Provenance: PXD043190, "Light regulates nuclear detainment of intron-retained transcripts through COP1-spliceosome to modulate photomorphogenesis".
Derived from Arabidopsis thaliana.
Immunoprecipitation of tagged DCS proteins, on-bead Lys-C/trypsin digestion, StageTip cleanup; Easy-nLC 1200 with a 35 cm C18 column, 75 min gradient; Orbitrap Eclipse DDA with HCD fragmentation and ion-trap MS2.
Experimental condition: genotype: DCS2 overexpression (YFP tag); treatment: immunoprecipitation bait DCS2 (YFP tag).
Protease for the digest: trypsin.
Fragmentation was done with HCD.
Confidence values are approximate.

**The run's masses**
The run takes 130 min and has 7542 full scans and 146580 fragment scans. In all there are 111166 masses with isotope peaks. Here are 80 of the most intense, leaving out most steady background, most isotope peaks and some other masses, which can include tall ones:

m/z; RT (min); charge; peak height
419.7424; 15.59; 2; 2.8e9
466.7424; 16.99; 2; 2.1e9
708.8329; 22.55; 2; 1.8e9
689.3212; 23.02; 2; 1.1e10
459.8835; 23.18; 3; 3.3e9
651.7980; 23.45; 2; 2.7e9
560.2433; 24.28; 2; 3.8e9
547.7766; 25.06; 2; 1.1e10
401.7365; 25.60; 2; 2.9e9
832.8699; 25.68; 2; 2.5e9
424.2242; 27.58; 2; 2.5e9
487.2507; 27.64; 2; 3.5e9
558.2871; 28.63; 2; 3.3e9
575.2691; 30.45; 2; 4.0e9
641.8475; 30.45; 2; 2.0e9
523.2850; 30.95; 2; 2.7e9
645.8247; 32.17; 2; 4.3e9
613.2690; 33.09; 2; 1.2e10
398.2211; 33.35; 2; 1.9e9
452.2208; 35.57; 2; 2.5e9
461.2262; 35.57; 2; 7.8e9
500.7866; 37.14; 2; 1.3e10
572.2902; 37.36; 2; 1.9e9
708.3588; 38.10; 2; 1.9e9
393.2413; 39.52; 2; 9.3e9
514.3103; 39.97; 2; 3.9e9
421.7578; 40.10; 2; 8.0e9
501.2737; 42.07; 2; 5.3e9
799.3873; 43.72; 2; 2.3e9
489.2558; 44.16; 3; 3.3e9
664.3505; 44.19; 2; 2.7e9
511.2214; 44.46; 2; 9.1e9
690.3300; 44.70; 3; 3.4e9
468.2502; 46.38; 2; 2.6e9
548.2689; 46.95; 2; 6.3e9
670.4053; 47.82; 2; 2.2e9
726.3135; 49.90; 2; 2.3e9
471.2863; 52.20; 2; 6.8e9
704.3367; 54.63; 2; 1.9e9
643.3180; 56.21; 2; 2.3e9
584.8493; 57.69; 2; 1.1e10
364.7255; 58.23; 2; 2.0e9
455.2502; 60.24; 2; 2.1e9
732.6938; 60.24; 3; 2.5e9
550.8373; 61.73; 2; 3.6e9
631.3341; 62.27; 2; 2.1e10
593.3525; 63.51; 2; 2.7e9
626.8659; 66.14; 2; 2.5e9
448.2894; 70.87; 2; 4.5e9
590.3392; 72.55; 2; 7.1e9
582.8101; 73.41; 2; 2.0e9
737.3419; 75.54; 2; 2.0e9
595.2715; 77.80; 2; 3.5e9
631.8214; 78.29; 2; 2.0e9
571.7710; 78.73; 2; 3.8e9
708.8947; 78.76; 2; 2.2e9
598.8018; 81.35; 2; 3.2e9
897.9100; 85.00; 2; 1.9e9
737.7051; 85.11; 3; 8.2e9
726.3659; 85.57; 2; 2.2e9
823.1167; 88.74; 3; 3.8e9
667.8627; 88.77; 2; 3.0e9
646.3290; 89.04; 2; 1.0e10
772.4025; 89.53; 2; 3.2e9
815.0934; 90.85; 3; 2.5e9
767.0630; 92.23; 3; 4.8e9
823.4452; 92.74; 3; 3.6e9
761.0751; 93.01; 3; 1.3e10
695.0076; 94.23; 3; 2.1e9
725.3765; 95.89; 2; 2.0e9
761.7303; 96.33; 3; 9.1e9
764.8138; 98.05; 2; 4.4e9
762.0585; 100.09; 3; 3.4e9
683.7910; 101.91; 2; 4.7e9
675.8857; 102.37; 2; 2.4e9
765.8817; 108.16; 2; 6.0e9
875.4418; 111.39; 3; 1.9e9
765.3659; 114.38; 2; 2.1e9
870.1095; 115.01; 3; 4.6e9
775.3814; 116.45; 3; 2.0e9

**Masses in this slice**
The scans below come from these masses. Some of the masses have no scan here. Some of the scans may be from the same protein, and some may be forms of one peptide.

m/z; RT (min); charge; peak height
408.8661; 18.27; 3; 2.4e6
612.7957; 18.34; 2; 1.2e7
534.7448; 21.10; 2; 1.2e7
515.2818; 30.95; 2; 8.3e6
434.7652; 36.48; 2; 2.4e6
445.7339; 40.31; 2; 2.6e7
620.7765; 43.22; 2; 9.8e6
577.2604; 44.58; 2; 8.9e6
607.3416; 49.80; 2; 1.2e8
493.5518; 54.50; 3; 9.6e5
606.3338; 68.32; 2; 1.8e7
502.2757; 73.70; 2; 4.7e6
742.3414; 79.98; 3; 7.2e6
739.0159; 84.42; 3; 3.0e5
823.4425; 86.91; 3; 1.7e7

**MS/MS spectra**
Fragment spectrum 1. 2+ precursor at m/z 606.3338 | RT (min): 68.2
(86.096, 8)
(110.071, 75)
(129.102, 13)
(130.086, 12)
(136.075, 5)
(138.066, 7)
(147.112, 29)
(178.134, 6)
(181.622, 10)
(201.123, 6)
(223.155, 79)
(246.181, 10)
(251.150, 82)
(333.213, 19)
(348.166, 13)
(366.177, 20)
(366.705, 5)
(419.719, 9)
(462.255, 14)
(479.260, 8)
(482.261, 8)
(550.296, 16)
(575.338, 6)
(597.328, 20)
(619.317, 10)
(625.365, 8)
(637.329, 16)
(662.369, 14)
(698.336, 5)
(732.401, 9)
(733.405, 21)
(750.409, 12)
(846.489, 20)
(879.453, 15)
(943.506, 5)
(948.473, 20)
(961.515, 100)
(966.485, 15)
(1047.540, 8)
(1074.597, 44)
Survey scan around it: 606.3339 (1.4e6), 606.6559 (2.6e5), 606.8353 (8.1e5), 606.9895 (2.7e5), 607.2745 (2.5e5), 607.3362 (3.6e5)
Identified fragments: 147.112 y1, 246.181 y2, 333.213 y3, 462.255 y4, 575.338 y5, 662.369 y6, 733.405 y7, 846.489 y8, 961.515 y9, 1074.597 y10, 251.150 b2, 366.177 b3, 479.260 b4, 550.296 b5, 637.329 b6, 750.409 b7, 879.453 b8, 966.485 b9, 129.102 y1-18, 130.086 y1-17, 943.506 y9-18, 348.166 b3-18, 619.317 b6-18, 732.401 b7-18, 366.705 b7-18^2, 948.473 b9-18, 1047.540 b10-18, 223.155 a2, 597.328 parent-18^2, 201.123 SL internal, 86.096 immonium L/I, 110.071 immonium H
Suggested sequence: HLDLASLESVK
Chance of being right: 0.99
Close rivals: none

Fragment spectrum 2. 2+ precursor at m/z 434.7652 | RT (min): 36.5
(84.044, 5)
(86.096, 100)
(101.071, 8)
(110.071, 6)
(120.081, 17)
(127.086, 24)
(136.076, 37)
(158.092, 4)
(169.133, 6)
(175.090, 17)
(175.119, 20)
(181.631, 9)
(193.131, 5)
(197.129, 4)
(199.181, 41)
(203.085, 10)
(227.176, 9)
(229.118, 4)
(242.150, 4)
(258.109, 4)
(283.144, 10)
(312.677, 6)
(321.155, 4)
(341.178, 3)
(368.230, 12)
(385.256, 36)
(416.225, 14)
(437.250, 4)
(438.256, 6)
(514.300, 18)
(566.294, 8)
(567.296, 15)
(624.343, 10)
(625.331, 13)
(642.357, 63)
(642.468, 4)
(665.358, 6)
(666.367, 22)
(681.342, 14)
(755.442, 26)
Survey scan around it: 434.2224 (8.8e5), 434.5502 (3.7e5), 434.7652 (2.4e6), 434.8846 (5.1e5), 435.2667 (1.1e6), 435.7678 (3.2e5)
Identified fragments: 175.119 y1, 385.256 y3, 514.300 y4, 642.357 y5, 755.442 y6, 227.176 b2, 158.092 y1-17, 368.230 y3-17, 624.343 y5-18, 625.331 y5-17, 312.677 y5-18^2, 199.181 a2, 242.150 LQ internal, 258.109 QE internal, 84.044 immonium E-18, 86.096 immonium L/I, 101.071 immonium Q
Suggested sequence: ILQEPIR
Chance of being right: 0.90
Close rivals: none

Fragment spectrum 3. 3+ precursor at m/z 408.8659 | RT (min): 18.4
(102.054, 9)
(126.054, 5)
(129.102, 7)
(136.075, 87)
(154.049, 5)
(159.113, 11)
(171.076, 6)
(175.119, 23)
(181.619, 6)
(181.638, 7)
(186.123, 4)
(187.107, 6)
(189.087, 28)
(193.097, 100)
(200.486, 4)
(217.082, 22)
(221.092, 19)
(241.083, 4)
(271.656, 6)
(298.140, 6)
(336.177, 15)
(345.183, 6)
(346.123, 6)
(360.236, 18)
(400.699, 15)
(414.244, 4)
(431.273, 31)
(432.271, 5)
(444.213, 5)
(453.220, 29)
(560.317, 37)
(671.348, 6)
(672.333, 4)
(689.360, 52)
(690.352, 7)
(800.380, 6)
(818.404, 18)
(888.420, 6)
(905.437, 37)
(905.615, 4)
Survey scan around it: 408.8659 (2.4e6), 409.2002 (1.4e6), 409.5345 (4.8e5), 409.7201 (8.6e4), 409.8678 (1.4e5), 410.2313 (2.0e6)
Identified fragments: 175.119 y1, 360.236 y3, 431.273 y4, 560.317 y5, 689.360 y6, 345.183 y6^2, 818.404 y7, 905.437 y8, 453.220 y8^2, 221.092 b2, 414.244 y4-17, 271.656 y5-18^2, 671.348 y6-18, 672.333 y6-17, 336.177 y6-18^2, 800.380 y7-18, 400.699 y7-18^2, 444.213 y8-18^2, 193.097 a2, 159.113 VS-28 internal, 186.123 GK internal, 187.107 VS internal, 189.087 SE-28 internal, 217.082 SE internal, 346.123 SEE internal, 102.054 immonium E, 136.075 immonium Y
Suggested sequence: GYVSEEEAGKR
Chance of being right: 0.99
Close rivals: none

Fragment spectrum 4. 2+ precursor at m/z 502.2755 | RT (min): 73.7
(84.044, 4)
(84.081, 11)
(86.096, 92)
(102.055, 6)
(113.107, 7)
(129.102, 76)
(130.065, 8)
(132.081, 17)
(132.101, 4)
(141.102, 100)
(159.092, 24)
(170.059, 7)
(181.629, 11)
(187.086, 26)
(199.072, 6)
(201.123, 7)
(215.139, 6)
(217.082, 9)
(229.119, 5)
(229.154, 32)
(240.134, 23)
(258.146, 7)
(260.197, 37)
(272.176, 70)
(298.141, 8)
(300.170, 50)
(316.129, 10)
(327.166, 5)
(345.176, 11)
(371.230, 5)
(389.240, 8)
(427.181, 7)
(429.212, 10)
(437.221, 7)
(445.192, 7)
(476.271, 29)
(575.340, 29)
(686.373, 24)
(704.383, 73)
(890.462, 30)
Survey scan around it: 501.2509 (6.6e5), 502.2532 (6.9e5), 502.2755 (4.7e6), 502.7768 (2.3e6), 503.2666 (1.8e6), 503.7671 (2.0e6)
Identified fragments: 132.101 y1, 260.197 y2, 389.240 y3, 476.271 y4, 575.340 y5, 704.383 y6, 890.462 y7, 300.170 b2, 429.212 b3, 371.230 y3-18, 686.373 y6-18, 437.221 y7-17^2, 272.176 a2, 199.072 SE-18 internal, 201.123 EV-28 internal, 217.082 SE internal, 229.119 EV internal, 240.134 EK-18 internal, 258.146 EK internal, 316.129 WE internal, 327.166 SEK-18 internal, 345.176 SEK internal, 445.192 EVSE internal, 84.044 immonium E-18, 84.081 immonium K-17, 86.096 immonium L/I, 102.055 immonium E, 159.092 immonium W
Suggested sequence: LWEVSEKL
Chance of being right: 0.99
Close rivals: none

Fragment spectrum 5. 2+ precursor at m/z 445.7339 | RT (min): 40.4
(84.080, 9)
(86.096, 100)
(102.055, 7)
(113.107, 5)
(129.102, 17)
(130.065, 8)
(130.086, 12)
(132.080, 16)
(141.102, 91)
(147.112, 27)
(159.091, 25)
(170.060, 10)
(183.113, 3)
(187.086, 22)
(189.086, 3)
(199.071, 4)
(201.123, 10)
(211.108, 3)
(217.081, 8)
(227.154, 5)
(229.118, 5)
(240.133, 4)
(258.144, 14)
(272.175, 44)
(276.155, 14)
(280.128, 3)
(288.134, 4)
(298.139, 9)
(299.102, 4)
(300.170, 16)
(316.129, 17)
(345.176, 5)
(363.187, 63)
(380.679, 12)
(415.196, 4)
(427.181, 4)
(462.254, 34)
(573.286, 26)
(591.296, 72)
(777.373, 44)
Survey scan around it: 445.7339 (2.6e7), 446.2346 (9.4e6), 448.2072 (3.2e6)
Compared with scan 4, the neutral mass is about 113.08 Da lighter. Shared peaks include that scan's b2. Shifted by that mass: scan 4's y2 to 147.112 (y1 here), y3 to 276.155 (y2 here), y4 to 363.187 (y3 here), y5 to 462.254 (y4 here), y6 to 591.296 (y5 here).
Identified fragments: 147.112 y1, 276.155 y2, 363.187 y3, 462.254 y4, 591.296 y5, 777.373 y6, 300.170 b2, 129.102 y1-18, 130.086 y1-17, 258.144 y2-18, 345.176 y3-18, 573.286 y5-18, 380.679 y6-17^2, 272.175 a2, 189.086 SE-28 internal, 199.071 SE-18 internal, 201.123 EV-28 internal, 211.108 EV-18 internal, 217.081 SE internal, 229.118 EV internal, 288.134 WE-28 internal, 316.129 WE internal, 415.196 WEV internal, 84.080 immonium K-17, 86.096 immonium L/I, 102.055 immonium E, 159.091 immonium W
Suggested sequence: LWEVSEK
Chance of being right: 0.99
Close rivals: none

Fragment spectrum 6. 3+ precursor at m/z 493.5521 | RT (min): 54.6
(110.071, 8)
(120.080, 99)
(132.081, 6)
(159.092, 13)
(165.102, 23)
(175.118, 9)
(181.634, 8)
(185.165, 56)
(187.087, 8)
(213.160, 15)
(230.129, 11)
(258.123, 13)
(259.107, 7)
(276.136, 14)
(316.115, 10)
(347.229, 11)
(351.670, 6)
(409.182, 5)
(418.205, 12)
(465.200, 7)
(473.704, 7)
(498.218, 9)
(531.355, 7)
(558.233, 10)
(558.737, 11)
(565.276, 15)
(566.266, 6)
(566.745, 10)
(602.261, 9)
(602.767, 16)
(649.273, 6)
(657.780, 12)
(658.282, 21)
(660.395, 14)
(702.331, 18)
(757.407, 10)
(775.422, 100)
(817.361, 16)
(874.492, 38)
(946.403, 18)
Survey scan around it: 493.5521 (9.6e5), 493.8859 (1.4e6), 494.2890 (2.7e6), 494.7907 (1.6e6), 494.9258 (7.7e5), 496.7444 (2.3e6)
Identified fragments: 175.118 y1, 418.205 y3, 565.276 y4, 702.331 y5, 351.670 y5^2, 817.361 y6, 409.182 y6^2, 946.403 y7, 473.704 y7^2, 566.745 y8^2, 602.261 y9^2, 276.136 b2, 558.233 y8-17^2, 657.780 y10-17^2, 258.123 b2-18, 259.107 b2-17, 110.071 immonium H, 120.080 immonium F, 159.092 immonium W, 558.737 y8-17^2+i
Suggested sequence: FQAWEDHFNER
Chance of being right: 0.99
Close rivals: none
Further peaks fit a co-eluting peptide: IVDEALSLK, charge 2, m/z 494.29; its peaks: 213.160 b2, 347.229 y3, 660.395 y6, 775.422 y7, 874.492 y8

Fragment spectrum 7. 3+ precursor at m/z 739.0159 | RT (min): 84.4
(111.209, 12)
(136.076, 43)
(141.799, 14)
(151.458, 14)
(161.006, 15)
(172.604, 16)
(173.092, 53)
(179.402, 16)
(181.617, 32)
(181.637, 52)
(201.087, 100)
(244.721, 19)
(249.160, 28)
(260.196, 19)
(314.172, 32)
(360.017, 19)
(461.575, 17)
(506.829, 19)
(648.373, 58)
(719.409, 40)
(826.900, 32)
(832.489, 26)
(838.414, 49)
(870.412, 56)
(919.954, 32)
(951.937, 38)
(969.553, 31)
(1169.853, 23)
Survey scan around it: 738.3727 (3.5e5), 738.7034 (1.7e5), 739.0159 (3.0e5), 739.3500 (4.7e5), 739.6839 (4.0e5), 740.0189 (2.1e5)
Identified fragments: 260.196 y2, 648.373 y6, 719.409 y7, 832.489 y8, 969.553 y9, 201.087 b2, 314.172 b3, 173.092 a2, 136.076 immonium Y
Suggested sequence: AEIYSDYM[Oxidation]QEHLAPSGFLK
Chance of being right: 0.90
Close rivals: none

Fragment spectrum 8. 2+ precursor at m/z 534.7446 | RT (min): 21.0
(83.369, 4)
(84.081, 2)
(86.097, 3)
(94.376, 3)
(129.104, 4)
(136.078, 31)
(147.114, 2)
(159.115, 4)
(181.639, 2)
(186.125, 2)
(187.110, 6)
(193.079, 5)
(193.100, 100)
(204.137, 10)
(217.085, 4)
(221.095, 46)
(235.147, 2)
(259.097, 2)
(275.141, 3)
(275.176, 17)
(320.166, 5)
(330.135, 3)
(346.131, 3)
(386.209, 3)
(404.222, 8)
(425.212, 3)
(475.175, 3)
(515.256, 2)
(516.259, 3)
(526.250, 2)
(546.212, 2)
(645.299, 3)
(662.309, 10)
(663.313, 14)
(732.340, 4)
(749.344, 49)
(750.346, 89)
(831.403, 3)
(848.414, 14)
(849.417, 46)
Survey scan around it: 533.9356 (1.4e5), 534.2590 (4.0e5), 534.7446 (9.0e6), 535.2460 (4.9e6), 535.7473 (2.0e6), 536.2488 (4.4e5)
Against scan 3, this peptide measures about 156.10 Da lighter. Recurring here: that scan's b2. Shifted by that mass: scan 3's y3 to 204.137 (y2 here), y4 to 275.176 (y3 here), y5 to 404.222 (y4 here), y7 to 662.309 (y6 here), y8 to 749.344 (y7 here).
Identified fragments: 147.114 y1, 204.137 y2, 275.176 y3, 404.222 y4, 662.309 y6, 749.344 y7, 848.414 y8, 221.095 b2, 320.166 b3, 129.104 y1-18, 186.125 y2-18, 187.110 y2-17, 386.209 y4-18, 515.256 y5-18, 193.100 a2, 217.085 SE internal, 259.097 EE internal, 330.135 EEA internal, 346.131 SEE internal, 475.175 SEEE internal, 84.081 immonium K-17, 136.078 immonium Y
Suggested sequence: GYVSEEEAGK
Chance of being right: 0.99
Close rivals: none

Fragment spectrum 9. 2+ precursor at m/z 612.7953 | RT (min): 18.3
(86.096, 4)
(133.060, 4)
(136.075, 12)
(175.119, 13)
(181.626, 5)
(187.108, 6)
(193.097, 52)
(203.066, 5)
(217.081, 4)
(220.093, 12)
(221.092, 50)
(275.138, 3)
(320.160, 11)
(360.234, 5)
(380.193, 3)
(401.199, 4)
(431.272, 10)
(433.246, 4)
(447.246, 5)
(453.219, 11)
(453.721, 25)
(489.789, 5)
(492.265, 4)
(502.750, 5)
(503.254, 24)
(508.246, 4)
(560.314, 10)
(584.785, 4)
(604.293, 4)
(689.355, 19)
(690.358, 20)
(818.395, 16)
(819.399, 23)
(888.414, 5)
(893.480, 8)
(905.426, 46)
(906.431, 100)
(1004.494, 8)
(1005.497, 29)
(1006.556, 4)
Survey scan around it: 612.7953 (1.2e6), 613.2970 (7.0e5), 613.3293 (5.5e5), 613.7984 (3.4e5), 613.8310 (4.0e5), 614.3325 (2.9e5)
Same neutral mass as scan 3, in a different charge state and at about the same time. The peaks in common include that scan's y1, y3, y4, y5, y6, y7, y8 and y8^2.
Identified fragments: 175.119 y1, 360.234 y3, 431.272 y4, 560.314 y5, 689.355 y6, 818.395 y7, 905.426 y8, 453.219 y8^2, 1004.494 y9, 502.750 y9^2, 221.092 b2, 320.160 b3, 193.097 a2, 187.108 VS internal, 217.081 SE internal, 136.075 immonium Y
Suggested sequence: GYVSEEEAGKR
Chance of being right: 0.99
Close rivals: none

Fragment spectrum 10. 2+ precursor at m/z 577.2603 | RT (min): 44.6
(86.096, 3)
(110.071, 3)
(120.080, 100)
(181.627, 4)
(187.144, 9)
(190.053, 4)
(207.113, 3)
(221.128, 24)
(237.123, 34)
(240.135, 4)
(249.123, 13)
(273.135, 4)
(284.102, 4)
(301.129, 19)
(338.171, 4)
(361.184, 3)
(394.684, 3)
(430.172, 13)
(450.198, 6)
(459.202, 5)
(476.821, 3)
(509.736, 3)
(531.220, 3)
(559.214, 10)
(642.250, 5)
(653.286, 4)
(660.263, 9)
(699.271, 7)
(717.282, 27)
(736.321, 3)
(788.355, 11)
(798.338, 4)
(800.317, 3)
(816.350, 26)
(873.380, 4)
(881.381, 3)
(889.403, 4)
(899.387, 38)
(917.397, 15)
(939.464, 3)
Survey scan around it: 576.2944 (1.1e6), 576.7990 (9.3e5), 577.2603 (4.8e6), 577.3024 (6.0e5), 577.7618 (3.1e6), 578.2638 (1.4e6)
Identified fragments: 237.123 y2, 338.171 y3, 301.129 b2, 430.172 b3, 559.214 b4, 660.263 b5, 717.282 b6, 816.350 b7, 917.397 b8, 459.202 b8^2, 642.250 b5-18, 699.271 b6-18, 798.338 b7-18, 899.387 b8-18, 450.198 b8-18^2, 273.135 a2, 531.220 a4, 788.355 a7, 889.403 a8, 221.128 TF-28 internal, 249.123 TF internal, 110.071 immonium H, 120.080 immonium F
Suggested sequence: YHEETGVTFA
Chance of being right: 0.99
Close rivals: none

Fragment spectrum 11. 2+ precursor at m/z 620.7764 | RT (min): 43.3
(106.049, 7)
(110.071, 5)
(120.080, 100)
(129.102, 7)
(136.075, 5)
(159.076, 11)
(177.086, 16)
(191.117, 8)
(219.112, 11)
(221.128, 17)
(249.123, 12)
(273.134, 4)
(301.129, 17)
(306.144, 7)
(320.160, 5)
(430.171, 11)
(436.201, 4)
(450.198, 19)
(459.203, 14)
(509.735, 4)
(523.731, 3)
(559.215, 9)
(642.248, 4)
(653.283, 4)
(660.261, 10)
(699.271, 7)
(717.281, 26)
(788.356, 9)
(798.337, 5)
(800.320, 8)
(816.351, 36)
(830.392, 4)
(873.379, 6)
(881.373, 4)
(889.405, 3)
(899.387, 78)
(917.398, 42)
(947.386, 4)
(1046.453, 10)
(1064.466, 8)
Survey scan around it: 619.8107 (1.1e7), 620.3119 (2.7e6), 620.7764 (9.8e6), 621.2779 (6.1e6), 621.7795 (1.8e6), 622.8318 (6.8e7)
Relative to scan 10, this peptide measures about 87.03 Da heavier. The peaks in common include scan 10's b2, b3, b4, b5, b6, b7, b8 and b8^2.
Identified fragments: 106.049 y1, 177.086 y2, 301.129 b2, 430.171 b3, 559.215 b4, 660.261 b5, 717.281 b6, 816.351 b7, 917.398 b8, 459.203 b8^2, 1064.466 b9, 159.076 y2-18, 306.144 y3-18, 642.248 b5-18, 699.271 b6-18, 798.337 b7-18, 899.387 b8-18, 450.198 b8-18^2, 1046.453 b9-18, 523.731 b9-18^2, 273.134 a2, 788.356 a7, 889.405 a8, 191.117 FA-28 internal, 219.112 FA internal, 221.128 TF-28 internal, 249.123 TF internal, 320.160 TFA internal, 110.071 immonium H, 120.080 immonium F, 136.075 immonium Y
Suggested sequence: YHEETGVTFAS
Chance of being right: 0.99
Close rivals: none

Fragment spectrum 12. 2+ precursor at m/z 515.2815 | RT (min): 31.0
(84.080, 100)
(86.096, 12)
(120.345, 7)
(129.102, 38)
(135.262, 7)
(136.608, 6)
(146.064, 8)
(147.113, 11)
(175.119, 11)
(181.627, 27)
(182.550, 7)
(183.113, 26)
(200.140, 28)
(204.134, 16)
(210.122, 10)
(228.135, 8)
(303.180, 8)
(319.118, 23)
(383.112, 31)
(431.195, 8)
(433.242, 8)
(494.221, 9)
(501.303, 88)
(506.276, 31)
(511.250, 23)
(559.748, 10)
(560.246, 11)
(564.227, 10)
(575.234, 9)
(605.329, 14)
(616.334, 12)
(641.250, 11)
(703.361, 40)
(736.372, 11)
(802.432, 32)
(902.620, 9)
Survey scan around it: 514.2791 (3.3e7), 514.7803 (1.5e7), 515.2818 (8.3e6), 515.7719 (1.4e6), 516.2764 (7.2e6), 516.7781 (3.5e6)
Identified fragments: 147.113 y1, 204.134 y2, 501.303 y5, 616.334 y6, 703.361 y7, 802.432 y8, 228.135 b2, 129.102 y1-18, 210.122 b2-18, 511.250 b5-18, 200.140 a2, 506.276 parent-18^2, 84.080 immonium K-17, 86.096 immonium L/I
Suggested sequence: QVVSDPSLGK
Chance of being right: 0.99
Close rivals: none

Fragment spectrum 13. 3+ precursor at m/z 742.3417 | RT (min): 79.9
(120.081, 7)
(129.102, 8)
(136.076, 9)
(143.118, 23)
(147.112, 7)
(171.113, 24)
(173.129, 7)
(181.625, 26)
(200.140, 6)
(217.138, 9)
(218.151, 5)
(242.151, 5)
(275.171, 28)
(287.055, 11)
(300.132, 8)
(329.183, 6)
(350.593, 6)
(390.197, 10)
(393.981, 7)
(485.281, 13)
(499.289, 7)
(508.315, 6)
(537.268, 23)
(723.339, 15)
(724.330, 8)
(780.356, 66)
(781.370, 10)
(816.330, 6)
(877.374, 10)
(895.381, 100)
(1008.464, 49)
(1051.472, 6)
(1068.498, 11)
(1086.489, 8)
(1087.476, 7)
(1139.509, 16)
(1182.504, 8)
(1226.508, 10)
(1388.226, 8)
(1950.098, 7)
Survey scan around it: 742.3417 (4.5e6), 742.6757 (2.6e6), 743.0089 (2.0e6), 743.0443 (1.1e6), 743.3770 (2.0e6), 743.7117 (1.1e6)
Identified fragments: 147.112 y1, 218.151 y2, 275.171 y3, 390.197 y4, 537.268 y5, 723.339 y7, 780.356 y8, 895.381 y9, 1008.464 y10, 1139.509 y11, 171.113 b2, 242.151 b3, 329.183 b4, 499.289 b6, 129.102 y1-18, 200.140 y2-18, 877.374 y9-18, 1068.498 b12-18, 143.118 a2, 300.132 NGQ internal, 120.081 immonium F
Suggested sequence: GLASGLNGQNSSMIDGGEFDGAK
Chance of being right: 0.99
Close rivals: none

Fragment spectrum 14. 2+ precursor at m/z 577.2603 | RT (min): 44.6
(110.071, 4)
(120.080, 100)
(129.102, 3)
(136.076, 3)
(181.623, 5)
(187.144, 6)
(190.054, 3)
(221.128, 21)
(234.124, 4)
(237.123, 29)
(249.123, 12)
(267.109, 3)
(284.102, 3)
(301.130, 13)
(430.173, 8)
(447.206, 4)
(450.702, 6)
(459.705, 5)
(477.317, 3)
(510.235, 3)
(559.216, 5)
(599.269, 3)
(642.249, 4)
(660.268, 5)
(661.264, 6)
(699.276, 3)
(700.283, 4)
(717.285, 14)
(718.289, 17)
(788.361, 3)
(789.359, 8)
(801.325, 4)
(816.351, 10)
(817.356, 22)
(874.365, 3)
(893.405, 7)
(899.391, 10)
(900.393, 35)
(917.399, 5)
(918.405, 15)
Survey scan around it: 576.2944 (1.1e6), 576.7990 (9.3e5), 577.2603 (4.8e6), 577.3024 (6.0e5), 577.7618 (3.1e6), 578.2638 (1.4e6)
Same precursor as scan 10 and at about the same time. Shared peaks include scan 10's b2, b3, b4, b5, b6, b7, b8 and y2.
Identified fragments: 237.123 y2, 301.130 b2, 430.173 b3, 559.216 b4, 660.268 b5, 717.285 b6, 816.351 b7, 917.399 b8, 642.249 b5-18, 699.276 b6-18, 899.391 b8-18, 788.361 a7, 221.128 TF-28 internal, 249.123 TF internal, 267.109 HE internal, 110.071 immonium H, 120.080 immonium F, 136.076 immonium Y
Suggested sequence: YHEETGVTFA
Chance of being right: 0.99
Close rivals: none

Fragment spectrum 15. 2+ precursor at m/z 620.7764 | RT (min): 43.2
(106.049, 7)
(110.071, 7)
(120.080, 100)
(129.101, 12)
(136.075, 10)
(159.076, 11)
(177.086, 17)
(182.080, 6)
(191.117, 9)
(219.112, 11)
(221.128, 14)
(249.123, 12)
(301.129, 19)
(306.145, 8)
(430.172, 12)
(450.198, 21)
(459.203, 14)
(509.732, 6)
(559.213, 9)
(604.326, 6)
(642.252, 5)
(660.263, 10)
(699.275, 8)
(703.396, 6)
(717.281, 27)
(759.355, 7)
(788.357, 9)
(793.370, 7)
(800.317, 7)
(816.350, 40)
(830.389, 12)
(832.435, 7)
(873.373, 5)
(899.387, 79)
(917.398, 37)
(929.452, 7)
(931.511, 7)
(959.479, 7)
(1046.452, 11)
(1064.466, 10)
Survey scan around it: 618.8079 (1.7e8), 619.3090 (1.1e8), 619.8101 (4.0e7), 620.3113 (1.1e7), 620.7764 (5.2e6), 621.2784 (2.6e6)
Same precursor as scan 11 and at about the same time. Shared peaks include that scan's b5, b6, b7, b8, b8^2, b9, y1 and y2.
Identified fragments: 106.049 y1, 177.086 y2, 301.129 b2, 430.172 b3, 559.213 b4, 660.263 b5, 717.281 b6, 816.350 b7, 917.398 b8, 459.203 b8^2, 1064.466 b9, 159.076 y2-18, 306.145 y3-18, 793.370 y8-18, 642.252 b5-18, 699.275 b6-18, 899.387 b8-18, 450.198 b8-18^2, 1046.452 b9-18, 788.357 a7, 191.117 FA-28 internal, 219.112 FA internal, 221.128 TF-28 internal, 249.123 TF internal, 110.071 immonium H, 120.080 immonium F, 136.075 immonium Y
Suggested sequence: YHEETGVTFAS
Chance of being right: 0.99
Close rivals: none

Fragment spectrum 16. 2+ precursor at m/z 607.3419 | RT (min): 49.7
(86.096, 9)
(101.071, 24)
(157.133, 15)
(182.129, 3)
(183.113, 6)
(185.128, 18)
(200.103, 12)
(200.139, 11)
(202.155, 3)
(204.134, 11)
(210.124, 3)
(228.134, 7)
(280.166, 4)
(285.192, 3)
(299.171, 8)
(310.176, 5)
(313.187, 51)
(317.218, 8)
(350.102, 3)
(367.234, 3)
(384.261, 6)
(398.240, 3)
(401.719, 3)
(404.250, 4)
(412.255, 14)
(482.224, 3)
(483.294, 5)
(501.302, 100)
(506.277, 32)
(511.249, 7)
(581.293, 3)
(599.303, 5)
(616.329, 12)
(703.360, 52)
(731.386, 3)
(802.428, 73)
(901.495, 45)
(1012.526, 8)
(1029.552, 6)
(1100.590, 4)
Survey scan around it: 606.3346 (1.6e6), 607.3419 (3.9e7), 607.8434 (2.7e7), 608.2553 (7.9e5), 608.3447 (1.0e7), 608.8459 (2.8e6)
Relative to scan 12, this peptide measures about 184.12 Da heavier. The peaks in common include that scan's y2, y5, y6, y7 and y8. Moved by the same mass: that scan's b2 to 412.255 (b4 here).
Identified fragments: 204.134 y2, 317.218 y3, 404.250 y4, 501.302 y5, 616.329 y6, 703.360 y7, 802.428 y8, 401.719 y8^2, 901.495 y9, 1029.552 y10, 1100.590 y11, 185.128 b2, 313.187 b3, 412.255 b4, 483.294 y5-18, 599.303 y6-17, 1012.526 y10-17, 506.277 y10-18^2, 157.133 a2, 285.192 a3, 384.261 a4, 200.103 AQ internal, 200.139 QV-28 internal, 228.134 QV internal, 299.171 AQV internal, 398.240 AQVV internal, 86.096 immonium L/I, 101.071 immonium Q
Suggested sequence: LAQVVSDPSLGK
Chance of being right: 0.99
Close rivals: none

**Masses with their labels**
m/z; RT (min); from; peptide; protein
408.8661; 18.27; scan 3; GYVSEEEAGKR; PORC
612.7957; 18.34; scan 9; GYVSEEEAGKR; PORC
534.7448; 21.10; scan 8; GYVSEEEAGK; PORC
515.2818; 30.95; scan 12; QVVSDPSLGK; PORC
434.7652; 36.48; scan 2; ILQEPIR; ABCC14 (or a close relative)
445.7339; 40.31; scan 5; LWEVSEK; PORC
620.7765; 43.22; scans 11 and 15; YHEETGVTFAS; PORC
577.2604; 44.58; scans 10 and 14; YHEETGVTFA; PORC
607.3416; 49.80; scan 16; LAQVVSDPSLGK; PORC
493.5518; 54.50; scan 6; FQAWEDHFNER; ABCC14
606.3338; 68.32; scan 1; HLDLASLESVK; PORC
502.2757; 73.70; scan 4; LWEVSEKL; PORC
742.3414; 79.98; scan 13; GLASGLNGQNSSMIDGGEFDGAK; PORC
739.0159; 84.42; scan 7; AEIYSDYM[Oxidation]QEHLAPSGFLK; Palmitoyl-protein thioesterase 1 (Q93Y57)
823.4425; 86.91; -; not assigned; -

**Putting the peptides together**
- Scans 1, 3, 4, 5, 8, 9, 10, 11, 12, 13, 14, 15 and 16: 10 peptides of Protochlorophyllide reductase C, chloroplastic (PORC, O48741). These scans cover residues 145-155, 252-274, 294-304, 337-359 and 390-397 of its 401 residues.
- Scans 2 and 6: 2 peptides of ABC transporter C family member 14 (ABCC14, Q9LZJ5). These scans cover residues 516-526 and 588-594 of its 1539 residues. 1 of the peptides could also come from a close relative.